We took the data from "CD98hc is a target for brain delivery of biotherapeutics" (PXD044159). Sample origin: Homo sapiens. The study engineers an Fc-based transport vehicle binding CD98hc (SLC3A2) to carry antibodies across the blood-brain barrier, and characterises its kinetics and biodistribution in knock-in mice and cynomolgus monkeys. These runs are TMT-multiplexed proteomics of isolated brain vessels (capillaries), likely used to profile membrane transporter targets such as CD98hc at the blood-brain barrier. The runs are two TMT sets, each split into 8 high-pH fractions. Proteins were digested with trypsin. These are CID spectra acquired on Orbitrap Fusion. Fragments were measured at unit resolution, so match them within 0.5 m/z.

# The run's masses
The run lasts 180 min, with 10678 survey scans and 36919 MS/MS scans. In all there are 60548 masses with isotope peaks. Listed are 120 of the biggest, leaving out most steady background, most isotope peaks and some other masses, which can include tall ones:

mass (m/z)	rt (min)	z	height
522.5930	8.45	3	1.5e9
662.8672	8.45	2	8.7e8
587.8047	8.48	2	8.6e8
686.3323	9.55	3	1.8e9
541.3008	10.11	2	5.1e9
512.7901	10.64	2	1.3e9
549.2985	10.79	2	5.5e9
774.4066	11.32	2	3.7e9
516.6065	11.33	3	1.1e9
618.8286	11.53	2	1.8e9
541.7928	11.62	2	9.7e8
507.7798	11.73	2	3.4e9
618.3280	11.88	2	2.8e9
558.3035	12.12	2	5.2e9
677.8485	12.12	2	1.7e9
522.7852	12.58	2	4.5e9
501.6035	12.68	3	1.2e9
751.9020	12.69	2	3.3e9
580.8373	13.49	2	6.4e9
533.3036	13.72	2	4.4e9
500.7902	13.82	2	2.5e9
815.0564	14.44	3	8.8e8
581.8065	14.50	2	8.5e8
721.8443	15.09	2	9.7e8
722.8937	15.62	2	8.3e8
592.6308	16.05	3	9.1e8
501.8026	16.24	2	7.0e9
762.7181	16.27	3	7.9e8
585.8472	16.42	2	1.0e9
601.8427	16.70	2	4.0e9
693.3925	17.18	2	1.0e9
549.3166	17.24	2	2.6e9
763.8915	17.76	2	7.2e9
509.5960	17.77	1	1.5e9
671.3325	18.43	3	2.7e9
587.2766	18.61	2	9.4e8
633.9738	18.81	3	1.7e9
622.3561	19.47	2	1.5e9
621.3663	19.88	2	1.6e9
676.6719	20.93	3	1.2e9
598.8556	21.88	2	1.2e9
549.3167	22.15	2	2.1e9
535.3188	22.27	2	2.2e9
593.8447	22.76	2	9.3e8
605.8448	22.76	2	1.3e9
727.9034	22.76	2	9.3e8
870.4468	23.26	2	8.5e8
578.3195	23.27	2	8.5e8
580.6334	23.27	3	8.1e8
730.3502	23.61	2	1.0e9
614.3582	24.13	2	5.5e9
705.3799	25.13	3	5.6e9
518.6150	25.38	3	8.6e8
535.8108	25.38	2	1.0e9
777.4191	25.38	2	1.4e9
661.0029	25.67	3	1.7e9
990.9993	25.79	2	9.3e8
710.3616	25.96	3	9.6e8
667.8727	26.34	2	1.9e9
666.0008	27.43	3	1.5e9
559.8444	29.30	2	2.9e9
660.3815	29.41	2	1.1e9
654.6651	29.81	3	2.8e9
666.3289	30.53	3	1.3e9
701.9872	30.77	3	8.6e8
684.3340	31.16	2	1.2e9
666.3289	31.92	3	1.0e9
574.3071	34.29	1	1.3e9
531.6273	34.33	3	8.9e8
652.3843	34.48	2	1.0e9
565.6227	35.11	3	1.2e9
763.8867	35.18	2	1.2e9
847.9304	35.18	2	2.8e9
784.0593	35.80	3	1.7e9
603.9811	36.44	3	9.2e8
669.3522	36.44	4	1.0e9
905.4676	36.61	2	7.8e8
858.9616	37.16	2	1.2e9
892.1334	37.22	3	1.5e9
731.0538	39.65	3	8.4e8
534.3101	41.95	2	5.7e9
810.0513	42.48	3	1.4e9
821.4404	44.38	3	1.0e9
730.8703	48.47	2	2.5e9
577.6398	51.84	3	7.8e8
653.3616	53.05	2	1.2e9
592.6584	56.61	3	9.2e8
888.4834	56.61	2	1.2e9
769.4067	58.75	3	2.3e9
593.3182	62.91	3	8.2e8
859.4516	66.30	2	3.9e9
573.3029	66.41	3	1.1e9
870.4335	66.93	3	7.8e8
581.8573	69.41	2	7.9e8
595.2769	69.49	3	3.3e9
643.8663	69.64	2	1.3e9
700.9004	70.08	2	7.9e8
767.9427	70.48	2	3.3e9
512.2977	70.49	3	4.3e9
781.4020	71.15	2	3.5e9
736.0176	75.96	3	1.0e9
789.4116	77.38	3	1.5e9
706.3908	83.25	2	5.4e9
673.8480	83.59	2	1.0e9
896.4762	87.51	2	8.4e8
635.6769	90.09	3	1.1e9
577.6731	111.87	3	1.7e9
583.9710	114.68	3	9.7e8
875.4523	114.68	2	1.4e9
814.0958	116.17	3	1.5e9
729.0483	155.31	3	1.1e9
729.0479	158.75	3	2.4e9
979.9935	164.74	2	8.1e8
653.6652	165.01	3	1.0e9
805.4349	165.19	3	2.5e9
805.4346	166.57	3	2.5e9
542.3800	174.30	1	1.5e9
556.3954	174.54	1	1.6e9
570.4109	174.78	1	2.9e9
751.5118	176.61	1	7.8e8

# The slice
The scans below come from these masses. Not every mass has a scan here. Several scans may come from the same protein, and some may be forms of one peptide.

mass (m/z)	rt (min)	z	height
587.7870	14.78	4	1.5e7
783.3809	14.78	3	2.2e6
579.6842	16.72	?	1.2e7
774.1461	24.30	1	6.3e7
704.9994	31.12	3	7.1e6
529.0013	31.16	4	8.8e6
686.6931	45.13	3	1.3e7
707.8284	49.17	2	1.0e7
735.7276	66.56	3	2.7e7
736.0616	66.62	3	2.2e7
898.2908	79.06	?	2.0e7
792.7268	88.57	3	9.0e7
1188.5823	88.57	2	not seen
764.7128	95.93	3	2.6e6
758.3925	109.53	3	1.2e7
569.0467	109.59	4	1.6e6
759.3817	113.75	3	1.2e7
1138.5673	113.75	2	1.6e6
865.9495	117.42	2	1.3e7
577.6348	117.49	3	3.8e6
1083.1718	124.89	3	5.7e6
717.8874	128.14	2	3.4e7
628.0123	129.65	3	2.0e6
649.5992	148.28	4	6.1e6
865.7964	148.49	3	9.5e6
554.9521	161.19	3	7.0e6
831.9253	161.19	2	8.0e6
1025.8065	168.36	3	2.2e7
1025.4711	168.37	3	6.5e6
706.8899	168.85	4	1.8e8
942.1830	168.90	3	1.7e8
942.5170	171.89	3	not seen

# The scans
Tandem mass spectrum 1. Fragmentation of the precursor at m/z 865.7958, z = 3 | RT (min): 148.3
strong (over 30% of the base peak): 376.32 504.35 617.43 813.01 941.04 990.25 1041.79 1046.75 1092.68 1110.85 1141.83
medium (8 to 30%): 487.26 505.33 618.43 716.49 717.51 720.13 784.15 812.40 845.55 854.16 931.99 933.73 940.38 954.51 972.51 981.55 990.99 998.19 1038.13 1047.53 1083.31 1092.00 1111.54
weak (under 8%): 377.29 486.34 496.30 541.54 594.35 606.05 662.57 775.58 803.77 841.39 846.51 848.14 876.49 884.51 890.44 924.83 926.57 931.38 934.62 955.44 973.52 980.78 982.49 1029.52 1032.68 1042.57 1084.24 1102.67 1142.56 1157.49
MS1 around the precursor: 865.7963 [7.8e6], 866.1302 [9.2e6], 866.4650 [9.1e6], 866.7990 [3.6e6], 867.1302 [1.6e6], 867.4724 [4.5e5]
Fragment ions: {"y1 +K(+229.16)": 376.32, "y2 +Q": 504.35, "y3 +L": 617.43, "y4 +V": 716.49, "y5 +E": 845.55, "y7^2 +HV": 541.54, "y8^2 +E": 606.05, "y9^2 +L": 662.57, "y10^2 +D": 720.13, "y11^2 +Q": 784.15, "y12^2 +G": 812.40, "y14^2 +EL": 933.73, "y15^2 +E": 998.19, "y16^2 +S": 1041.79, "y17^2 +T": 1092.00, "y18^2 +V": 1141.83, "b9": 972.51, "b10 +G": 1029.52, "b11 +Q": 1157.49, "b17^2": 940.38, "b18^2 +V": 990.25, "b19^2 +L": 1046.75, "b20^2 +Q": 1110.85, "y6-18": 926.57, "y17-18^2": 1083.31, "b5-18": 496.30, "b8-18": 841.39, "b9-18": 954.51, "y1 13C": 377.29, "y2 13C": 505.33, "y3 13C": 618.43, "y4 13C": 717.51, "y5 13C": 846.51, "b9-18 13C": 955.44, "b9 13C": 973.52}
Interpretation: EAIVTSEELGQDLEHVEVLQK(+229.16) 0.99
Source protein: Spectrin alpha chain, non-erythrocytic 1 (SPTAN1, Q13813)

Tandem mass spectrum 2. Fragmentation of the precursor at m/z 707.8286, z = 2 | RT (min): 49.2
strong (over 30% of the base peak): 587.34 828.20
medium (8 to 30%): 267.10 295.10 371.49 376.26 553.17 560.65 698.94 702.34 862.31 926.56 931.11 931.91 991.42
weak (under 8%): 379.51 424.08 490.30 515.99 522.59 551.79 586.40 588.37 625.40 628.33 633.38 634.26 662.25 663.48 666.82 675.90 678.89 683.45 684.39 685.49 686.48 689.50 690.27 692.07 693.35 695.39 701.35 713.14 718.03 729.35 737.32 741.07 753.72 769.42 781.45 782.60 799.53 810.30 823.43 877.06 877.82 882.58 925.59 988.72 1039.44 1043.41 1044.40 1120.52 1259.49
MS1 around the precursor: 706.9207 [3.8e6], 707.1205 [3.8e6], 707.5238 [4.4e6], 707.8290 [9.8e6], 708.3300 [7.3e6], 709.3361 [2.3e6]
Fragment ions: {"y1 +K(+229.16)": 376.26, "y2 +N": 490.30, "y3 +P": 587.34, "y4 +D": 702.34, "y5 +C(+57.02)": 862.31, "y6 +E": 991.42, "y7 +E": 1120.52, "y7^2": 560.65, "y8^2 +F": 634.26, "b2 +FF": 295.10, "b3 +E": 424.08, "b4 +E": 553.17, "b5 +C(+57.02)": 713.14, "b6 +D": 828.20, "b8 +PN": 1039.44, "y4-18": 684.39, "b6-18": 810.30, "a2": 267.10, "precursor-18^2": 698.94, "y3 13C": 588.37}
Interpretation: FFEEC(+57.02)DPNK(+229.16) 0.99
Source protein: SPARC-like protein 1 (SPARCL1, Q14515)

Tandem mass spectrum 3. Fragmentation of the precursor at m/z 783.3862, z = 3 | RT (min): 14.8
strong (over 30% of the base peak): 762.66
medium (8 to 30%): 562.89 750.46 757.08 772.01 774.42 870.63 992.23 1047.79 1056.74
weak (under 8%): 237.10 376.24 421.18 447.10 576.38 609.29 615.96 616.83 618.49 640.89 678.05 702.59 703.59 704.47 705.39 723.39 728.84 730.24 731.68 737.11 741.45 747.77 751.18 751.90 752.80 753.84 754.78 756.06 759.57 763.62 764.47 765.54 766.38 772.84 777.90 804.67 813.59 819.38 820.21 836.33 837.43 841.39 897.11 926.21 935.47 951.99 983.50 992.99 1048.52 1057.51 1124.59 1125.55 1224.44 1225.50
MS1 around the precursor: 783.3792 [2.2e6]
Fragment ions: {"y1 +K(+229.16)": 376.24, "y3 +EA": 576.38, "y4 +Q": 704.47, "y8": 1124.59, "y8^2": 562.89, "y10^2 +TE": 678.05, "y12^2 +GT": 757.08, "y13^2 +I": 813.59, "y14^2 +N": 870.63, "y16^2 +NE": 992.23, "y17^2 +E": 1056.74, "y18^3 +H": 750.46, "b2 +VH": 237.10, "b5 +ENE": 609.29, "b6 +N": 723.39, "b7 +I": 836.33, "b11": 1224.44, "y17-18^2": 1047.79, "b7-17": 819.38, "b7 13C": 837.43, "y8 13C": 1125.55, "b11 13C": 1225.50}
Interpretation: VHENENIGTTEPGEHQEAK(+229.16) 0.99
Source protein: SPARC-like protein 1 (SPARCL1, Q14515)

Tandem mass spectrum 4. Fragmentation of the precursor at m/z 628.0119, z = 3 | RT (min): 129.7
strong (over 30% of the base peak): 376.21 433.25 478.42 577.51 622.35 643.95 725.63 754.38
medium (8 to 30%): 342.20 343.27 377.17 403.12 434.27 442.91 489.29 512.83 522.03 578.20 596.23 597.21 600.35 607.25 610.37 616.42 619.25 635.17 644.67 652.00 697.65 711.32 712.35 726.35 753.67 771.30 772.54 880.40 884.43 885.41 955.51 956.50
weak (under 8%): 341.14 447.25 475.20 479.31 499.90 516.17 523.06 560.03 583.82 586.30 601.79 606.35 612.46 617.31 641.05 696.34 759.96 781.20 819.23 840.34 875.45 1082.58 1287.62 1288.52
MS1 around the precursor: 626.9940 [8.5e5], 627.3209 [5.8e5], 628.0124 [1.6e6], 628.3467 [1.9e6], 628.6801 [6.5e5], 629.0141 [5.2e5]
Fragment ions: {"y1 +K(+229.16)": 376.21, "y2 +G": 433.25, "y3 +Y": 596.23, "y4 +D": 711.32, "y5 +E": 840.34, "y7^2 +AS": 499.90, "b5": 771.30, "b6 +L": 884.43, "b6^2": 442.91, "b7 +A": 955.51, "b7^2": 478.42, "b8^2 +S": 522.03, "b9^2 +E": 586.30, "b10^2 +D": 643.95, "b11^2 +Y": 725.63, "b8-18^2": 512.83, "b9-18^2": 577.51, "precursor-18^3": 622.35, "y1 13C": 377.17, "y2 13C": 434.27}
Interpretation: (+229.16)-EVEALLASEDYGK(+229.16) 0.99
Source protein: Spectrin alpha chain, non-erythrocytic 1 (SPTAN1, Q13813)

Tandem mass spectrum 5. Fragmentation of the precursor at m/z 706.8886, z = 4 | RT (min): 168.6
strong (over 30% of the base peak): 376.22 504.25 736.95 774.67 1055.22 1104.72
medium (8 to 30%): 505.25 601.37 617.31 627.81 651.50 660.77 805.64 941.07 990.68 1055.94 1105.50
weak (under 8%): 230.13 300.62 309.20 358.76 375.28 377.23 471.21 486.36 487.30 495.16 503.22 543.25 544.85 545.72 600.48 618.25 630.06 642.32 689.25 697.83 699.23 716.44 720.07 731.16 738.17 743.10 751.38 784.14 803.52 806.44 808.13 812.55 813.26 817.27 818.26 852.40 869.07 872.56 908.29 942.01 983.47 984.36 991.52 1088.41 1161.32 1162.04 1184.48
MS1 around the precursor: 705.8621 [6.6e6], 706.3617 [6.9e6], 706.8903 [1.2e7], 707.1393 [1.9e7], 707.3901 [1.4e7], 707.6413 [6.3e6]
Compared with scan 1, this peptide measures about 229.16 Da heavier. Shared peaks include scan 1's y1, y2, y3, y4 and y11^2. Shifted by that mass, divided by the ion's charge: that scan's b17^2 to 1055.22, b18^2 to 1104.72, b19^2 to 1161.32.
Fragment ions: {"y1 +K(+229.16)": 376.22, "y2 +Q": 504.25, "y3 +L": 617.31, "y3^2": 309.20, "y4 +V": 716.44, "y4^2": 358.76, "y11^2": 784.14, "y13^2 +LG": 869.07, "b4": 642.32, "b8": 1088.41, "b9^2 +L": 601.37, "b10^2 +G": 630.06, "b12^2 +QD": 751.38, "b13^2 +L": 808.13, "b14^2 +E": 872.56, "b15^2 +H": 941.07, "b16^2 +V": 990.68, "b17^2 +E": 1055.22, "b18^2 +V": 1104.72, "b19^2 +L": 1161.32, "y2-18": 486.36, "y2-17": 487.30, "y1 13C": 377.23, "y2 13C": 505.25, "y3 13C": 618.25}
Interpretation: (+229.16)-EAIVTSEELGQDLEHVEVLQK(+229.16) 0.99
Source protein: Spectrin alpha chain, non-erythrocytic 1 (SPTAN1, Q13813)

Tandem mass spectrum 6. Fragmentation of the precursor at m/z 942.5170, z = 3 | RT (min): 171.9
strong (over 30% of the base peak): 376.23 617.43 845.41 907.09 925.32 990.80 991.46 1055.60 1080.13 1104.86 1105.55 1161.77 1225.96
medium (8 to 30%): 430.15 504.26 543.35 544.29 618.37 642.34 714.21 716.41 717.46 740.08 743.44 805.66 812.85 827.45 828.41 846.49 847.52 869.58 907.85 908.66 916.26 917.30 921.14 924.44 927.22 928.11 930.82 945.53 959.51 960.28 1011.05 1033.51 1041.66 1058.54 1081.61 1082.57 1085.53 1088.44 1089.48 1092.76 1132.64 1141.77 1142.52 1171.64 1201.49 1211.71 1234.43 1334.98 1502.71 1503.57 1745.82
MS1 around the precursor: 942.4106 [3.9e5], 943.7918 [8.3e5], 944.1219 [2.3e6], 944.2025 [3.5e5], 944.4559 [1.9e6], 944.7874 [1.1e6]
Fragment ions: {"y1 +K(+229.16)": 376.23, "y2 +Q": 504.26, "y3 +L": 617.43, "y4 +V": 716.41, "y5 +E": 845.41, "y7 +HV": 1081.61, "y12^2": 812.85, "y13^2 +L": 869.58, "y17^2": 1092.76, "y18^2 +V": 1142.52, "y20^2 +AI": 1234.43, "b2 +(+229.16)-EA": 430.15, "b3 +I": 543.35, "b4 +V": 642.34, "b5 +T": 743.44, "b7 +SE": 959.51, "b8 +E": 1088.44, "b9 +L": 1201.49, "b12 +GQ(+0.98)D": 1502.71, "b16^2": 991.46, "b17^2 +E": 1055.60, "b18^2 +V": 1105.55, "b19^2 +L": 1161.77, "b20^2 +Q": 1225.96, "y5-18": 827.45, "y3 13C": 618.37, "y4 13C": 717.46, "y5 13C": 846.49, "b8 13C": 1089.48, "b12 13C": 1503.57}
Interpretation: (+229.16)-EAIVTSEELGQ(+0.98)DLEHVEVLQK(+229.16) 0.50
Source protein: Spectrin alpha chain, non-erythrocytic 1 (SPTAN1, Q13813), if the peptide is right

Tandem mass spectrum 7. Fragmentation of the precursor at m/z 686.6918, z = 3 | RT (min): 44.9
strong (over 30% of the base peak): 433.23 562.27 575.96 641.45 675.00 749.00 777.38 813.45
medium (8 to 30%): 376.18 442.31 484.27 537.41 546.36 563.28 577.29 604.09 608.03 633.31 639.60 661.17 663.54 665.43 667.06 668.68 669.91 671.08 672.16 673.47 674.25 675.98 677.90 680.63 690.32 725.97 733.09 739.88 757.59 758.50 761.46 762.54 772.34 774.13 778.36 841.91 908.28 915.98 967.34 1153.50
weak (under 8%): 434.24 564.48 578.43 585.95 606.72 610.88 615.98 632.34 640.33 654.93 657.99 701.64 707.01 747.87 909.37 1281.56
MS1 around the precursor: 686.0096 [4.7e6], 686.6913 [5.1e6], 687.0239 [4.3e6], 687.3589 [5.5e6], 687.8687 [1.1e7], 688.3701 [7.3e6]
Fragment ions: {"y1 +K(+229.16)": 376.18, "y2 +G": 433.23, "y3 +E": 562.27, "y4 +Q": 690.32, "y5 +S": 777.38, "y7^2 +WQ": 546.36, "y8^2 +E": 610.88, "y9^2 +T": 661.17, "y10^2 +E": 725.97, "b6": 967.34, "b6^2": 484.27, "b7 +W": 1153.50, "b7^2": 577.29, "b8 +Q": 1281.56, "b8^2": 641.45, "b10^2 +SQ": 749.00, "b11^2 +E": 813.45, "b12^2 +G": 841.91, "y7-18^2": 537.41, "b8-18^2": 632.34, "b10-18^2": 739.88, "precursor-18^3": 680.63, "y2 13C": 434.24, "y3 13C": 563.28, "y5 13C": 778.36}
Interpretation: (+229.16)-HIQETEWQSQEGK(+229.16) 0.99
Source protein: SPARC-like protein 1 (SPARCL1, Q14515)

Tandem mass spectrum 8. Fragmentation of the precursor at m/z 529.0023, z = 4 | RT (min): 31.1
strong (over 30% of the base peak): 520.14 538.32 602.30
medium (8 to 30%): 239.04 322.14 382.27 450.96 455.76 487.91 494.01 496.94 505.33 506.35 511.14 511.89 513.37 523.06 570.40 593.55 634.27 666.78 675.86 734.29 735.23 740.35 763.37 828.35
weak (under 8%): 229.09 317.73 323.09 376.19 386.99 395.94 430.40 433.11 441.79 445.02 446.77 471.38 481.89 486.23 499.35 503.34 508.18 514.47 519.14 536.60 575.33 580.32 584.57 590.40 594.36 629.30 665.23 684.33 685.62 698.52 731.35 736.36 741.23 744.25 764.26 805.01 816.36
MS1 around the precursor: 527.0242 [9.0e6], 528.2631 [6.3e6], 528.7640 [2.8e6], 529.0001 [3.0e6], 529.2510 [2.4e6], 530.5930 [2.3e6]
Fragment ions: {"y3 +EER": 433.11, "y7^2": 430.40, "y8^2 +D": 487.91, "y9^2 +T": 538.32, "y10^2 +Q": 602.30, "y11^2 +F": 675.86, "y12^2 +E": 740.35, "y12^3": 494.01, "y13^2 +E": 805.01, "b2 +K(+229.16)F": 505.33, "b3 +E": 634.27, "b4 +E": 763.37, "b4^2": 382.27, "b5^2 +F": 455.76, "b6^2 +Q": 520.14, "y4 or b7^2": 570.40, "b2 13C": 506.35, "b4 13C": 764.26}
Interpretation: K(+229.16)FEEFQTDM(+15.99)AAHEER 0.95
Source protein: Spectrin alpha chain, non-erythrocytic 1 (SPTAN1, Q13813)

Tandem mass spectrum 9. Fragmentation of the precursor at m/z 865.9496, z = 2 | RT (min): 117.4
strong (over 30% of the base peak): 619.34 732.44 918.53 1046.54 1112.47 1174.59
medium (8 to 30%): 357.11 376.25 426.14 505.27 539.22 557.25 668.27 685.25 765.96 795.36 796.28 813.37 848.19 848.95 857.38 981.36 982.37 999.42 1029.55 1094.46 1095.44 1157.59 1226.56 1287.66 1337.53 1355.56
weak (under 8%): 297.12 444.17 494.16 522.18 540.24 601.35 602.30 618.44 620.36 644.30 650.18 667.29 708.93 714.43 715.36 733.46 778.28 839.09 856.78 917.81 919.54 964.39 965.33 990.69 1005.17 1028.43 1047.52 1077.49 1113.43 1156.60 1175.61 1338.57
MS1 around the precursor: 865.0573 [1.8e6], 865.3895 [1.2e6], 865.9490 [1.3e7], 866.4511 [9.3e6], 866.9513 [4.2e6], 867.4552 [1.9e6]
Fragment ions: {"y1 +K(+229.16)": 376.25, "y2 +E": 505.27, "y3 +N": 619.34, "y4 +I": 732.44, "y5 +W": 918.53, "y6 +Q": 1046.54, "y7 +Q": 1174.59, "y8 +L": 1287.66, "y8^2": 644.30, "y9^2 +E": 708.93, "y10^2 +N": 765.96, "b4": 444.17, "b5 +L": 557.25, "b6 +Q": 685.25, "b7 +Q": 813.37, "b8 +W": 999.42, "b9 +I": 1112.47, "b10 +N": 1226.56, "b11 +E": 1355.56, "y3-18": 601.35, "y4-18": 714.43, "y4-17": 715.36, "y6-17": 1029.55, "y7-18": 1156.60, "y7-17": 1157.59, "b3-18": 297.12, "b4-18": 426.14, "b5-18": 539.22, "b6-18": 667.29, "b6-17": 668.27, "b7-18": 795.36, "b7-17": 796.28, "b8-18": 981.36, "b9-18": 1094.46, "b9-17": 1095.44, "b11-18": 1337.53, "y3 13C": 620.36, "y4 13C": 733.46, "y5 13C": 919.54, "y6 13C": 1047.52, "b9 13C": 1113.43, "y7 13C": 1175.61}
Interpretation: EANELQQWINEK(+229.16) 0.99
Source protein: Spectrin alpha chain, non-erythrocytic 1 (SPTAN1, Q13813)

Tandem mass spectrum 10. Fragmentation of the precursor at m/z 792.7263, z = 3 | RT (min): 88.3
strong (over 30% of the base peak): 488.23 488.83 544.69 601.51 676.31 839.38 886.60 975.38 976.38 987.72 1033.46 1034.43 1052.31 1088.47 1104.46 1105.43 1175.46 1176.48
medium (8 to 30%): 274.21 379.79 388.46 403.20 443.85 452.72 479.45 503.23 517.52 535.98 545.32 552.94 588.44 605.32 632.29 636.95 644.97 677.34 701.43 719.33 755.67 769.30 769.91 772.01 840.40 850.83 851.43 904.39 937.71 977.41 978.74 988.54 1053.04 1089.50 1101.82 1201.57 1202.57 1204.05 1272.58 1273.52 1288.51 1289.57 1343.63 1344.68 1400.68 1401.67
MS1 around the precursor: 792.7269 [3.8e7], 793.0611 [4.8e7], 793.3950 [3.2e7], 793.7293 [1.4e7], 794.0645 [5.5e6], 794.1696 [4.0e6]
Fragment ions: {"y2 +VR": 274.21, "y3 +E": 403.20, "y5 +SD": 605.32, "y6 +A": 676.31, "y7 +Y": 839.38, "y8 +H": 976.38, "y8^2": 488.83, "y9 +G": 1033.46, "y10 +A": 1104.46, "y10^2": 552.94, "y11 +A": 1175.46, "y11^2": 588.44, "y12 +L": 1288.51, "y12^2": 644.97, "y13 +L": 1401.67, "y18^2": 937.71, "b3 +(+229.16)-SAD": 503.23, "b4 +E": 632.29, "b5 +S": 719.33, "b7 +GQ": 904.39, "b8 +A": 975.38, "b9 +L": 1088.47, "b10 +L": 1201.57, "b10^2": 601.51, "b11 +A": 1272.58, "b11^2": 636.95, "b12 +A": 1343.63, "b13 +G": 1400.68, "b14^2 +H": 769.30, "b15^2 +Y": 850.83, "b16^2 +A": 886.60, "b18^2 +SD": 987.72, "b19^2 +E": 1052.31, "b20^2 +V": 1101.82, "y6 13C": 677.34, "y7 13C": 840.40, "y8 13C": 977.41, "y9 13C": 1034.43, "b9 13C": 1089.50, "y10 13C": 1105.43, "y11 13C": 1176.48, "b10 13C": 1202.57, "b11 13C": 1273.52, "y12 13C": 1289.57, "b12 13C": 1344.68}
Interpretation: (+229.16)-SADESGQALLAAGHYASDEVR 0.99
Source protein: Spectrin alpha chain, non-erythrocytic 1 (SPTAN1, Q13813)

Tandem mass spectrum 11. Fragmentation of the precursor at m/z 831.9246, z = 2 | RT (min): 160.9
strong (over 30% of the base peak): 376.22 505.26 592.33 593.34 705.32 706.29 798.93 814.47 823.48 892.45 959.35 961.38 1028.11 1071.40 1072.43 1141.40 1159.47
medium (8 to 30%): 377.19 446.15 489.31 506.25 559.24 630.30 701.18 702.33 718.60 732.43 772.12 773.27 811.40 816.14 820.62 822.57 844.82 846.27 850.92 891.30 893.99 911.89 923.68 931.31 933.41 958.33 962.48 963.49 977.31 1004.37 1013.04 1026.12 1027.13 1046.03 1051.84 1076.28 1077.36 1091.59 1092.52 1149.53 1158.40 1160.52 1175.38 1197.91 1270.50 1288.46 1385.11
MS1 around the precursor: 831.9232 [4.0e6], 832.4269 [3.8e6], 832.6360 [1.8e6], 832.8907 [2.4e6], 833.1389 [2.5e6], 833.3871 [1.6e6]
Fragment ions: {"y1 +K(+229.16)": 376.22, "y2 +E": 505.26, "y3 +S": 592.33, "y4 +I": 705.32, "y5 +W": 891.30, "y6 +A": 962.48, "y7 +E": 1091.59, "b6": 701.18, "b7 +A": 772.12, "b8 +W": 958.33, "b9 +I": 1071.40, "b10 +S": 1158.40, "y1 13C": 377.19, "y3 13C": 593.34}
Interpretation: DVDEIEAWISEK(+229.16) 0.99
Source protein: Spectrin alpha chain, non-erythrocytic 1 (SPTAN1, Q13813)

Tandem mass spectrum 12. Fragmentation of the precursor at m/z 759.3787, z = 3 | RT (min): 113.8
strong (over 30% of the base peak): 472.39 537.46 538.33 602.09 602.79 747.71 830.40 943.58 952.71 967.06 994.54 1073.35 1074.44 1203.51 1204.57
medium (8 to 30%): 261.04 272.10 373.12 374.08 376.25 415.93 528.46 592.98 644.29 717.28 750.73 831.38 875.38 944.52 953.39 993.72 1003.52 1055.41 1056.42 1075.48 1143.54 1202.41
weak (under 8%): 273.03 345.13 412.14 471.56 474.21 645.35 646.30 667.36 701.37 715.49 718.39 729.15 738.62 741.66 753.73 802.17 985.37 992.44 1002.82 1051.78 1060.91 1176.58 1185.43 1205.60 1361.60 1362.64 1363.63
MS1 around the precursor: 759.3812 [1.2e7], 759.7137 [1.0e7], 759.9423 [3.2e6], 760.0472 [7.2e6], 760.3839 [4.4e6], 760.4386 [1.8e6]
Fragment ions: {"y2 +PR": 272.10, "y3 +T": 373.12, "y4 +T": 474.21, "y8": 875.38, "y10 +PT": 1073.35, "y10^2": 537.46, "y11 +E": 1202.41, "y12^2 +M": 667.36, "b5": 717.28, "b6 +L": 830.40, "b6^2": 415.93, "b7 +L": 943.58, "b7^2": 472.39, "b9 +ME": 1203.51, "b9^2": 602.79, "b11^2 +PT": 701.37, "b16^2": 952.71, "b17^2 +T": 1002.82, "y10-18": 1055.41, "b2-18": 412.14, "b8-18 or y10-17": 1056.42, "y3 13C": 374.08, "b5 13C": 718.39, "b6 13C": 831.38, "b7 13C": 944.52, "b9 13C": 1204.57}
Interpretation: (+229.16)-TVSEALLMEPTDDGNTTPR 0.99
Source protein: SPARC-like protein 1 (SPARCL1, Q14515)

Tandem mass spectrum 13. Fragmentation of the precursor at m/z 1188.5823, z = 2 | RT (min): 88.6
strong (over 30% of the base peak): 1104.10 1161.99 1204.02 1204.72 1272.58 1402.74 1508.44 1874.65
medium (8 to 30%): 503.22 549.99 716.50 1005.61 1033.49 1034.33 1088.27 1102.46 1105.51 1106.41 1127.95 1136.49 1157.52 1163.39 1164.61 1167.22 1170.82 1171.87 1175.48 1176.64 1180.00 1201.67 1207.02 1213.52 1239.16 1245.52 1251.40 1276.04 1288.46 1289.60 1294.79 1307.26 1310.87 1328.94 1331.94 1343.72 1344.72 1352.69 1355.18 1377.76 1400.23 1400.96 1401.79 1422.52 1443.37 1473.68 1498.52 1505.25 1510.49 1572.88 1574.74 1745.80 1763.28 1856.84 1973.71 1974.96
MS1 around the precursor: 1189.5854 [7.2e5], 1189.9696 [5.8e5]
The same neutral mass as scan 10, at another charge and at about the same time. The peaks in common include that scan's b10, b11, b12, y9, y10, y11, y12 and y13.
Fragment ions: {"y9": 1033.49, "y10 +A": 1104.10, "y11 +A": 1175.48, "y12 +L": 1288.46, "y13 +L": 1401.79, "b3 +(+229.16)-SAD": 503.22, "b9": 1088.27, "b10 +L": 1201.67, "b11 +A": 1272.58, "b12 +A": 1343.72, "b18": 1973.71, "y12 13C": 1289.60, "b12 13C": 1344.72}
Interpretation: (+229.16)-SADESGQALLAAGHYASDEVR 0.90
Source protein: Spectrin alpha chain, non-erythrocytic 1 (SPTAN1, Q13813)

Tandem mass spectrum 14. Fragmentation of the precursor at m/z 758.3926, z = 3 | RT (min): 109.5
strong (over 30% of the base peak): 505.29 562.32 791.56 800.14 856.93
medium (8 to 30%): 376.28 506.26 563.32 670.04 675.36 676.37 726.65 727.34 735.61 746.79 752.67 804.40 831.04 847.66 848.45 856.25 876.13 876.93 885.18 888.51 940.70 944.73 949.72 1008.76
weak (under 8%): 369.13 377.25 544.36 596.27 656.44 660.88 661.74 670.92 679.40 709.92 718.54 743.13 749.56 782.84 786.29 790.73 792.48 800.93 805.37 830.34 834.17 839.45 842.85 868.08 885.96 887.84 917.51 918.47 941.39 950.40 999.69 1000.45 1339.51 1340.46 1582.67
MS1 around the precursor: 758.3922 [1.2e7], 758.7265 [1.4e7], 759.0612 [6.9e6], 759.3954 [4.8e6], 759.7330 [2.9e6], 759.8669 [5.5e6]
Fragment ions: {"y1 +K(+229.16)": 376.28, "y2 +E": 505.29, "y3 +G": 562.32, "y4 +L": 675.36, "y5 +E": 804.40, "y6 +L": 917.51, "y12^2": 830.34, "y13^2 +D": 887.84, "y14^2 +I": 944.73, "y15^2 +Q": 1008.76, "b12^2": 735.61, "b13^2 +E": 800.14, "b15^2 +LG": 885.18, "b16^2 +E": 949.72, "y3-18": 544.36, "b3-17": 369.13, "b5-18": 596.27, "b11-17": 1339.51, "b11-18^2": 670.04, "b14-18^2": 847.66, "b15-18^2": 876.13, "b12-18^2 or b12-17^2": 726.65, "b7 or b14^2": 856.25, "precursor-18^3": 752.67, "y1 13C": 377.25, "y2 13C": 506.26, "y3 13C": 563.32, "y4 13C": 676.37, "y5 13C": 805.37}
Interpretation: QEQIDNQYHSLLELGEK(+229.16) 0.99
Source protein: a variant or close relative of Spectrin alpha chain, non-erythrocytic 1 (SPTAN1, Q13813)

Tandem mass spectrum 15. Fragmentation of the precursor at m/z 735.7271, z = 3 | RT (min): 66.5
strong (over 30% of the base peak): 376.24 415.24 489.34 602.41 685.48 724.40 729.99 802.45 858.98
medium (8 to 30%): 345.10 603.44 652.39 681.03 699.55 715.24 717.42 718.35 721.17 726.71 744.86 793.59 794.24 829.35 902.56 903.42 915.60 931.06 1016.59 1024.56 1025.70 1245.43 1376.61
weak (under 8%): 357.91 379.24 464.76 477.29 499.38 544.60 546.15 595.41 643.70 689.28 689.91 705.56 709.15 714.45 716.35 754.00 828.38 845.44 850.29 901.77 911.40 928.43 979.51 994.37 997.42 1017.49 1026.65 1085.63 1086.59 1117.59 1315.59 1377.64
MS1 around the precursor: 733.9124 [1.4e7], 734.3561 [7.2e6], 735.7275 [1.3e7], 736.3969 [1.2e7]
Fragment ions: {"y1 +K(+229.16)": 376.24, "y2 +I": 489.34, "y3 +L": 602.41, "y4 +D": 717.42, "y5 +Q": 845.44, "y6 +G": 902.56, "y7 +N": 1016.59, "y8 +T": 1117.59, "y10 +VC(+57.02)": 1376.61, "y14^2": 931.06, "b1 +(+229.16)-D": 345.10, "b4 +RVN": 714.45, "b4^2": 357.91, "b5 +D": 829.35, "b5^2": 415.24, "b6 +V": 928.43, "b6^2": 464.76, "b8^2 +C(+57.02)T": 595.41, "b9^2 +N": 652.39, "b10^2 +G": 681.03, "b11^2 +Q": 744.86, "b12^2 +D": 802.45, "b13^2 +L": 858.98, "b14^2 +I": 915.60, "y5-17": 828.38, "b6-17": 911.40, "precursor-18^3": 729.99, "y3 13C": 603.44, "y4 13C": 718.35, "y7 13C": 1017.49, "y10 13C": 1377.64}
Interpretation: (+229.16)-DRVNDVC(+57.02)TNGQDLIK(+229.16) 0.99
Source protein: Spectrin alpha chain, non-erythrocytic 1 (SPTAN1, Q13813)

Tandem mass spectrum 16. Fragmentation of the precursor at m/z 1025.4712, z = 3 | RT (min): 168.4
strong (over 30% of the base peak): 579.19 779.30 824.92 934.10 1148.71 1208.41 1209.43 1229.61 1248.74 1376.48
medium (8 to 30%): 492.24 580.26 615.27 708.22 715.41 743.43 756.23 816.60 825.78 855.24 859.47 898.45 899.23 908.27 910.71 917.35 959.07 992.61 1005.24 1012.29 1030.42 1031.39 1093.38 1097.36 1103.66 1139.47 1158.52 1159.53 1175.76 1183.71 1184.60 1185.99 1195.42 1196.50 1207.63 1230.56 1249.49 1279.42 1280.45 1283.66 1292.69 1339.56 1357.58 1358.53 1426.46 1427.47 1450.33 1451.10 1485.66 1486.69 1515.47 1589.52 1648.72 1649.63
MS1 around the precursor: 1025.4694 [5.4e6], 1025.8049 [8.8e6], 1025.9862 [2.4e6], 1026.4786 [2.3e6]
Fragment ions: {"y3 +WMR": 492.24, "y4 +S": 579.19, "y5 +E": 708.22, "y6 +A": 779.30, "y7 +E": 908.27, "y9 +AN": 1093.38, "y10 +D": 1208.41, "y11 +A": 1279.42, "y12 +F": 1426.46, "y13 +Y": 1589.52, "y14^2 +Q": 859.47, "y16^2 +AQ": 959.07, "b4": 715.41, "b6 +DS": 917.35, "b7 +L": 1030.42, "b8 +Q": 1158.52, "b9 +A": 1229.61, "b10 +Q": 1357.58, "b11 +Q": 1485.66, "b12 +Y": 1648.72, "b12^2": 824.92, "b13^2 +F": 898.45, "b14^2 +A": 934.10, "b18^2": 1148.71, "b20^2 +AE": 1248.74, "b23^2 +SWM": 1451.10, "b10-18": 1339.56, "b18-18^2": 1139.47, "y4 13C": 580.26, "b7 13C": 1031.39, "b8 13C": 1159.53, "y10 13C": 1209.43, "b9 13C": 1230.56, "y11 13C": 1280.45, "b10 13C": 1358.53, "y12 13C": 1427.47, "b11 13C": 1486.69, "b12 13C": 1649.63}
Interpretation: (+229.16)-QDLEDSLQAQQYFADANEAESWMR 0.99
Source protein: Spectrin alpha chain, non-erythrocytic 1 (SPTAN1, Q13813)

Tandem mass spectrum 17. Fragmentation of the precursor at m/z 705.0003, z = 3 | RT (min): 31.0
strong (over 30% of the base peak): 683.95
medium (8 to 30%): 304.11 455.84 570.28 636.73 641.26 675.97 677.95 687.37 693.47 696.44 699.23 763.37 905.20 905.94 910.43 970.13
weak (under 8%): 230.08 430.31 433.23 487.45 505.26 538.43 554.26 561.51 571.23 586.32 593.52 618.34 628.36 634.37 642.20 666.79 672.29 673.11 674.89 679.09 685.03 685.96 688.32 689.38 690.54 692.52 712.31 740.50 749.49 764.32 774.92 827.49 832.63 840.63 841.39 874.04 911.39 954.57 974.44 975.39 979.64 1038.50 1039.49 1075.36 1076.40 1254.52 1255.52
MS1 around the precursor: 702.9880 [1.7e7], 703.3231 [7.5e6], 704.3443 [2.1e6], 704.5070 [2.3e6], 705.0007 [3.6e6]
Same neutral mass as scan 8, in a different charge state and at about the same time. Recurring here: that scan's b3, b4, b5^2, y3, y7^2, y9^2, y11^2 and y12^2.
Fragment ions: {"y2 +ER": 304.11, "y3 +E": 433.23, "y5 +AH": 641.26, "y6 +A": 712.31, "y7^2 +M(+15.99)": 430.31, "y8 +D": 974.44, "y9 +T": 1075.36, "y9^2": 538.43, "y11^2 +FQ": 675.97, "y12^2 +E": 740.50, "b2 +K(+229.16)F": 505.26, "b3 +E": 634.37, "b4 +E": 763.37, "b5 +F": 910.43, "b5^2": 455.84, "b6 +Q": 1038.50, "b8 +TD": 1254.52, "b13^2": 905.20, "b14^2 +E": 970.13, "y4 or b7^2": 570.28, "precursor-18^3": 699.23, "y5 13C": 642.20, "b4 13C": 764.32, "b5 13C": 911.39, "y8 13C": 975.39, "b6 13C": 1039.49}
Interpretation: K(+229.16)FEEFQTDM(+15.99)AAHEER 0.90; or (+229.16)-KFEEFQTDM(+15.99)AAHEER 0.05
The doubt is over which residue is modified.
Source protein: Spectrin alpha chain, non-erythrocytic 1 (SPTAN1, Q13813)

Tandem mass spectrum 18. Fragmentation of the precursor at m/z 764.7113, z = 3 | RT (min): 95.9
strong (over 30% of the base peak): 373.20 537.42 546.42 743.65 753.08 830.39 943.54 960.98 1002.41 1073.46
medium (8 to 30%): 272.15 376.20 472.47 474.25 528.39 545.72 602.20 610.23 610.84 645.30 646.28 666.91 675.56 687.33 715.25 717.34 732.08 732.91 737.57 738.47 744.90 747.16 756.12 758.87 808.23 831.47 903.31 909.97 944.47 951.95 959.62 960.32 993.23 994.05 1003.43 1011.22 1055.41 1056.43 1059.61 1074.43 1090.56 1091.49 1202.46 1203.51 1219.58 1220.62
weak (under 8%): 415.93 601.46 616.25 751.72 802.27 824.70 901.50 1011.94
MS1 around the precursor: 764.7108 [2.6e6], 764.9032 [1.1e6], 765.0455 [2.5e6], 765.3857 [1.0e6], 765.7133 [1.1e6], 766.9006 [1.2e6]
Relative to scan 12, the neutral mass is about 16.00 Da heavier. The peaks in common include that scan's b6^2, b7, y2, y3, y4, y10, y10^2 and y11. Moved by the same mass, divided by the ion's charge: scan 12's b9 to 1219.58, b17^2 to 1011.22, y12^2 to 675.56.
Fragment ions: {"y2 +PR": 272.15, "y3 +T": 373.20, "y4 +T": 474.25, "y6 +GN": 645.30, "y10": 1073.46, "y10^2": 537.42, "y11 +E": 1202.46, "y11^2": 602.20, "y12^2 +M(+15.99)": 675.56, "y13^2 +L": 732.08, "b4": 646.28, "b5 +A": 717.34, "b6 +L": 830.39, "b6^2": 415.93, "b7 +L": 943.54, "b8 +M(+15.99)": 1090.56, "b9 +E": 1219.58, "b9^2": 610.23, "b13^2": 824.70, "b15^2 +GN": 909.97, "b17^2 +TT": 1011.22, "b18^2 +P": 1059.61, "y10-18": 1055.41, "y10-17": 1056.43, "y10-18^2": 528.39, "b9-18^2": 601.46, "precursor-18^3": 758.87, "b6 13C": 831.47, "b7 13C": 944.47, "y10 13C": 1074.43, "b8 13C": 1091.49, "y11 13C": 1203.51, "b9 13C": 1220.62}
Interpretation: (+229.16)-TVSEALLM(+15.99)EPTDDGNTTPR 0.99
Source protein: SPARC-like protein 1 (SPARCL1, Q14515)

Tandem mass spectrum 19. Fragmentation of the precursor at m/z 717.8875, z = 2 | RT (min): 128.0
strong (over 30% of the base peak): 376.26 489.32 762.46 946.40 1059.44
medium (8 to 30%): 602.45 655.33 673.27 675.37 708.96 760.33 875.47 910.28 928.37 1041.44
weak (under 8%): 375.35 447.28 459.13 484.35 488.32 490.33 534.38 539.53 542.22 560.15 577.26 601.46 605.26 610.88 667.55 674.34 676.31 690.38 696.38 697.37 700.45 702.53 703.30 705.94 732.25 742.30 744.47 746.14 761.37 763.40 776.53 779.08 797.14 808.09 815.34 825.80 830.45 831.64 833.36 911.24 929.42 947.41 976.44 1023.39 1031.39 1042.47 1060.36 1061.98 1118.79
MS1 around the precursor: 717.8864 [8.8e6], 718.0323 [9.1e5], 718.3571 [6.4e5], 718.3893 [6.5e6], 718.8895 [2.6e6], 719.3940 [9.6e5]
Fragment ions: {"y1 +K(+229.16)": 376.26, "y2 +I": 489.32, "y3 +W": 675.37, "y4 +S": 762.46, "y5 +I": 875.47, "y8^2 +DET": 610.88, "b4": 459.13, "b5 +T": 560.15, "b6 +I": 673.27, "b7 +S": 760.33, "b8 +W": 946.40, "b9 +I": 1059.44, "b5-18": 542.22, "b6-18": 655.33, "b7-18": 742.30, "b8-18": 928.37, "b9-18": 1041.44, "precursor-18^2": 708.96, "y2 13C": 490.33, "b6 13C": 674.34, "y3 13C": 676.31, "b7 13C": 761.37, "y4 13C": 763.40, "b8-18 13C": 929.42, "b8 13C": 947.41, "b9-18 13C": 1042.47, "b9 13C": 1060.36}
Interpretation: DVDETISWIK(+229.16) 0.99
Source protein: Spectrin alpha chain, non-erythrocytic 1 (SPTAN1, Q13813)

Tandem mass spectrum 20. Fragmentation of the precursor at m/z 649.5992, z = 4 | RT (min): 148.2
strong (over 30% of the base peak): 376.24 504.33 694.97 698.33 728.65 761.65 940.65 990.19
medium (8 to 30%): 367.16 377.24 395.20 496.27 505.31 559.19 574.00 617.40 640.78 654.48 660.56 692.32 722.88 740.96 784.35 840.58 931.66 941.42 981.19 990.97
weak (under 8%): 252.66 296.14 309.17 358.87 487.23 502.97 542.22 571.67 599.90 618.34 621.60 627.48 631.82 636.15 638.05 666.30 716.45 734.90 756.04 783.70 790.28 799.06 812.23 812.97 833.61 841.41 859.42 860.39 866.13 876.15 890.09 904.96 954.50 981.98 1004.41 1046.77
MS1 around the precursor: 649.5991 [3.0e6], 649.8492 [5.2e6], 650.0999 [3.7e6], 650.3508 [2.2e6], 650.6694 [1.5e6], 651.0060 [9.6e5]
Same neutral mass as scan 1, in a different charge state and at about the same time. The peaks in common include that scan's b17^2, b18^2, y1, y2, y3, y4 and y11^2.
Fragment ions: {"y1 +K(+229.16)": 376.24, "y2 +Q": 504.33, "y3 +L": 617.40, "y4 +V": 716.45, "y11^2": 784.35, "y16^3": 694.97, "y17^3 +T": 728.65, "y18^3 +V": 761.65, "b8": 859.42, "b16^2": 876.15, "b17^2 +E": 940.65, "b18^2 +V": 990.19, "y4-18": 698.33, "b3-18": 296.14, "b4-18": 395.20, "b5-18": 496.27, "b9-18": 954.50, "b17-18^2": 931.66, "b18-18^2": 981.19, "y1 13C": 377.24, "y2 13C": 505.31, "y3 13C": 618.34}
Interpretation: EAIVTSEELGQDLEHVEVLQK(+229.16) 0.99
Source protein: Spectrin alpha chain, non-erythrocytic 1 (SPTAN1, Q13813)

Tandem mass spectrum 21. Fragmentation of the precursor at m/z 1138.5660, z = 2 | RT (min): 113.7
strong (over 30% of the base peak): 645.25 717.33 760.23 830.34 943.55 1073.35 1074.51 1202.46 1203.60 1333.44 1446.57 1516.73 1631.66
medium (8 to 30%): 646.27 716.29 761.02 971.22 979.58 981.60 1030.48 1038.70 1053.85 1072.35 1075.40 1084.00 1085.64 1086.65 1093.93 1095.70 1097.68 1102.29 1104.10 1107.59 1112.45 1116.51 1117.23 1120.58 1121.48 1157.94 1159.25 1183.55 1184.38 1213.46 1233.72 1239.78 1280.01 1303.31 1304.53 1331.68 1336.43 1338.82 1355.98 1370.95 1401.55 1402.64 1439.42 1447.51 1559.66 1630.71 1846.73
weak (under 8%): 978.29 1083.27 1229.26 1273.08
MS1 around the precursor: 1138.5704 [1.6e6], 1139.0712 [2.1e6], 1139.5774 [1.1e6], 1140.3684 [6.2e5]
The same neutral mass as scan 12, in a different charge state and at about the same time. Shared peaks include scan 12's b5, b6, b7, b9, y10 and y11.
Fragment ions: {"y6": 645.25, "y7 +D": 760.23, "y10 +PTD": 1073.35, "y11 +E": 1202.46, "y12 +M": 1333.44, "y13 +L": 1446.57, "y14 +L": 1559.66, "y15 +A": 1630.71, "y17 +SE": 1846.73, "b4": 646.27, "b5 +A": 717.33, "b6 +L": 830.34, "b7 +L": 943.55, "b9 +ME": 1203.60, "b11 +PT": 1401.55, "b12 +D": 1516.73, "b13 +D": 1631.66, "y13 13C": 1447.51}
Interpretation: (+229.16)-TVSEALLMEPTDDGNTTPR 0.99
Source protein: SPARC-like protein 1 (SPARCL1, Q14515)

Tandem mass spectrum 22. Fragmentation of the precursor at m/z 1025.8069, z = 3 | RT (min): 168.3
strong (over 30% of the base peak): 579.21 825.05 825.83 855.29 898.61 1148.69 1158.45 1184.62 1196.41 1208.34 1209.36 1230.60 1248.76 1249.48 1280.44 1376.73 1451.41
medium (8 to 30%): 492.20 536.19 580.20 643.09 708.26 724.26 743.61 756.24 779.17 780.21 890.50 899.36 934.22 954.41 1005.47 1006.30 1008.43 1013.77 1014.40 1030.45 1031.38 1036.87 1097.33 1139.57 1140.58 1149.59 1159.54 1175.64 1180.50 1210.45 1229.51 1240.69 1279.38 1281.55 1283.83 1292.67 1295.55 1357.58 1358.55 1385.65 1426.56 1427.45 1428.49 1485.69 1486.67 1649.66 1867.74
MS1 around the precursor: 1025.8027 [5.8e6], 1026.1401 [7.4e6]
Fragment ions: {"y3 +WMR": 492.20, "y4 +S": 579.21, "y5 +E": 708.26, "y6 +A": 779.17, "y10": 1208.34, "y11 +A": 1279.38, "y12 +F": 1426.56, "y20^2": 1180.50, "b7": 1030.45, "b8 +Q": 1158.45, "b9 +A": 1229.51, "b10 +Q": 1357.58, "b11 +Q": 1485.69, "b12^2 +Y": 825.05, "b13^2 +F": 898.61, "b14^2 +A": 934.22, "b18^2": 1148.69, "b20^2 +AE": 1248.76, "b6-18": 899.36, "b18-18^2": 1139.57, "y4 13C": 580.20, "y6 13C": 780.21, "b8 13C": 1159.54, "y10 13C": 1209.36, "y12 13C": 1427.45}
Interpretation: (+229.16)-QDLEDSLQAQQYFADANEAESWMR isolated at M+1 0.60; or (+229.16)-Q(+0.98)DLEDSLQAQQYFADANEAESWMR 0.20; or (+229.16)-QDLEDSLQ(+0.98)AQQYFADANEAESWMR 0.05
Source protein: Spectrin alpha chain, non-erythrocytic 1 (SPTAN1, Q13813), if the peptide is right

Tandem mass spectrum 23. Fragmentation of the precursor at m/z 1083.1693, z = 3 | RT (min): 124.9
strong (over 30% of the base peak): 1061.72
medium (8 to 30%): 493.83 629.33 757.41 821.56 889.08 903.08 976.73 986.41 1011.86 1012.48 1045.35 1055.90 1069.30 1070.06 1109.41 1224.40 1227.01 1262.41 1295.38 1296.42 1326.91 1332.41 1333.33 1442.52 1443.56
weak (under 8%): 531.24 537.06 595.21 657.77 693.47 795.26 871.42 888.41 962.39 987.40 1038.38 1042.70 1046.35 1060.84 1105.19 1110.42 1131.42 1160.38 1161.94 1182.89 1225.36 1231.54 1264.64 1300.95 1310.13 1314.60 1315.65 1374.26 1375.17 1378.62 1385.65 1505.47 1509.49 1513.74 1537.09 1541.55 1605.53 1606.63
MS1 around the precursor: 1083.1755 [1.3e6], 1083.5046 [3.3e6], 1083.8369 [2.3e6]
Fragment ions: {"y4": 595.21, "y6 +AE": 795.26, "y8 +NE": 1038.38, "y9 +A": 1109.41, "y10 +D": 1224.40, "y11 +A": 1295.38, "y12 +F": 1442.52, "y13 +Y": 1605.53, "b3 +(+229.16)-RQD": 629.33, "b5 +LE": 871.42, "b6 +D": 986.41, "b6^2": 493.83, "b9 +SLQ": 1314.60, "b9^2": 657.77, "b10 +A": 1385.65, "b10^2": 693.47, "b11 +Q": 1513.74, "b11^2": 757.41, "b12^2 +Q": 821.56, "b13^2 +Y": 903.08, "b14^2 +F": 976.73, "b15^2 +A": 1011.86, "b16^2 +D": 1069.30, "b17^2 +A": 1105.19, "b18^2 +N": 1161.94, "b19^2 +E": 1227.01, "b20^2 +A": 1262.41, "b21^2 +E": 1326.91, "b6 13C": 987.40, "y9 13C": 1110.42, "y10 13C": 1225.36, "b9 13C": 1315.65, "y12 13C": 1443.56, "y13 13C": 1606.63}
Interpretation: (+229.16)-RQDLEDSLQAQQYFADANEAESWM(+15.99)R isolated at M+1 0.75; or (+229.16)-RQDLEDSLQAQQ(+0.98)YFADANEAESWM(+15.99)R 0.10
The extra dalton could be deamidation or an isotope peak.
Source protein: Spectrin alpha chain, non-erythrocytic 1 (SPTAN1, Q13813), if the peptide is right

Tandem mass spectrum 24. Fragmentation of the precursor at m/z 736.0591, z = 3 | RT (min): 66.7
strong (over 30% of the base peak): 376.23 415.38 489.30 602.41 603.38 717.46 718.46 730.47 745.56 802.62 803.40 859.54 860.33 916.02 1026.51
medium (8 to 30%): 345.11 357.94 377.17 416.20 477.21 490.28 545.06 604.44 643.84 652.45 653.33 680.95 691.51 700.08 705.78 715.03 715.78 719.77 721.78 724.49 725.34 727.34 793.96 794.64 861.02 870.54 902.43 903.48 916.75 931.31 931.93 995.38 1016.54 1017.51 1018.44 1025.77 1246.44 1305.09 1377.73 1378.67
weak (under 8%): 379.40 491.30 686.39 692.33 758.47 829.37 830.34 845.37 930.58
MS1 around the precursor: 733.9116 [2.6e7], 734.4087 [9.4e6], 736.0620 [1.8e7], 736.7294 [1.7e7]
Against scan 15, this peptide measures about 1.00 Da heavier. Shared peaks include that scan's b12^2, b14^2, y1, y2, y3, y4, y5 and y6.
Fragment ions: {"y1 +K(+229.16)": 376.23, "y2 +I": 489.30, "y3 +L": 602.41, "y4 +D": 717.46, "y5 +Q": 845.37, "y6 +G": 902.43, "y7 +N(+0.98)": 1017.51, "y10 +VC(+57.02)T": 1377.73, "y14^2": 931.93, "b1 +(+229.16)-D": 345.11, "b4^2 +RVN": 357.94, "b5 +D": 829.37, "b5^2": 415.38, "b7^2 +VC(+57.02)": 545.06, "b11^2": 745.56, "b12^2 +D": 802.62, "b13^2 +L": 859.54, "b14^2 +I": 916.02, "b9-18^2": 643.84, "b12-18^2": 793.96, "a4": 686.39, "y1 13C": 377.17, "y2 13C": 490.28, "y7 13C": 1018.44, "y10 13C": 1378.67}
Interpretation: (+229.16)-DRVNDVC(+57.02)TN(+0.98)GQDLIK(+229.16) 0.70; or (+229.16)-DRVNDVC(+57.02)TNGQ(+0.98)DLIK(+229.16) 0.15
The doubt is over which residue is modified.
Source protein: Spectrin alpha chain, non-erythrocytic 1 (SPTAN1, Q13813)

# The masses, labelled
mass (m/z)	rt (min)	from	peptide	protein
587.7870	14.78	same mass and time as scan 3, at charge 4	VHENENIGTTEPGEHQEAK(+229.16)	SPARCL1
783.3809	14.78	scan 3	VHENENIGTTEPGEHQEAK(+229.16)	SPARCL1
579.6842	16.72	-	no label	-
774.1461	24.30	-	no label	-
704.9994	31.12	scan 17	K(+229.16)FEEFQTDM(+15.99)AAHEER (site uncertain)	SPTAN1
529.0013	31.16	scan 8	K(+229.16)FEEFQTDM(+15.99)AAHEER	SPTAN1
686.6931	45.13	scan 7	(+229.16)-HIQETEWQSQEGK(+229.16)	SPARCL1
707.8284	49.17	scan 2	FFEEC(+57.02)DPNK(+229.16)	SPARCL1
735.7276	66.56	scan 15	(+229.16)-DRVNDVC(+57.02)TNGQDLIK(+229.16)	SPTAN1
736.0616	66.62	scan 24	(+229.16)-DRVNDVC(+57.02)TN(+0.98)GQDLIK(+229.16) (site uncertain)	SPTAN1
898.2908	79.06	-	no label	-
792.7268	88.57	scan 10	(+229.16)-SADESGQALLAAGHYASDEVR	SPTAN1
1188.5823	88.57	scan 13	(+229.16)-SADESGQALLAAGHYASDEVR	SPTAN1
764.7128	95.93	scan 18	(+229.16)-TVSEALLM(+15.99)EPTDDGNTTPR	SPARCL1
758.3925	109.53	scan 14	QEQIDNQYHSLLELGEK(+229.16)	a variant or close relative of SPTAN1
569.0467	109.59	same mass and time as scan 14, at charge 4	QEQIDNQYHSLLELGEK(+229.16)	a variant or close relative of SPTAN1
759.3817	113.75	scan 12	(+229.16)-TVSEALLMEPTDDGNTTPR	SPARCL1
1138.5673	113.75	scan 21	(+229.16)-TVSEALLMEPTDDGNTTPR	SPARCL1
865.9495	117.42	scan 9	EANELQQWINEK(+229.16)	SPTAN1
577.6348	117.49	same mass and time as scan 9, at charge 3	EANELQQWINEK(+229.16)	SPTAN1
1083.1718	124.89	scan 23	(+229.16)-RQDLEDSLQAQQYFADANEAESWM(+15.99)R isolated at M+1 (uncertain)	SPTAN1, if the peptide is right
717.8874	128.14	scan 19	DVDETISWIK(+229.16)	SPTAN1
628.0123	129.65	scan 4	(+229.16)-EVEALLASEDYGK(+229.16)	SPTAN1
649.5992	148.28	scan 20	EAIVTSEELGQDLEHVEVLQK(+229.16)	SPTAN1
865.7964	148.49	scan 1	EAIVTSEELGQDLEHVEVLQK(+229.16)	SPTAN1
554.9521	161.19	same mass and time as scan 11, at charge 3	DVDEIEAWISEK(+229.16)	SPTAN1
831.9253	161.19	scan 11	DVDEIEAWISEK(+229.16)	SPTAN1
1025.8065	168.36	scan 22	(+229.16)-QDLEDSLQAQQYFADANEAESWMR isolated at M+1 (uncertain)	SPTAN1, if the peptide is right
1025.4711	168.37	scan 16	(+229.16)-QDLEDSLQAQQYFADANEAESWMR	SPTAN1
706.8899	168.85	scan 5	(+229.16)-EAIVTSEELGQDLEHVEVLQK(+229.16)	SPTAN1
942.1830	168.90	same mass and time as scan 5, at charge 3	(+229.16)-EAIVTSEELGQDLEHVEVLQK(+229.16)	SPTAN1
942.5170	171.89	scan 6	(+229.16)-EAIVTSEELGQ(+0.98)DLEHVEVLQK(+229.16) (only a guess)	SPTAN1, if the peptide is right

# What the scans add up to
- Scans 1, 4, 5, 8, 9, 10, 11, 13, 14, 15, 16, 17, 19, 20 and 24: 10 peptides of Spectrin alpha chain, non-erythrocytic 1 (SPTAN1, Q13813) or of its close relatives. Scans 6, 22 and 23 may belong here too.
- Scans 2, 3, 7, 12, 18 and 21: 4 peptides of SPARC-like protein 1 (SPARCL1, Q14515). These scans cover residues 287-299, 315-333, 390-408 and 630-638 of its 664 residues.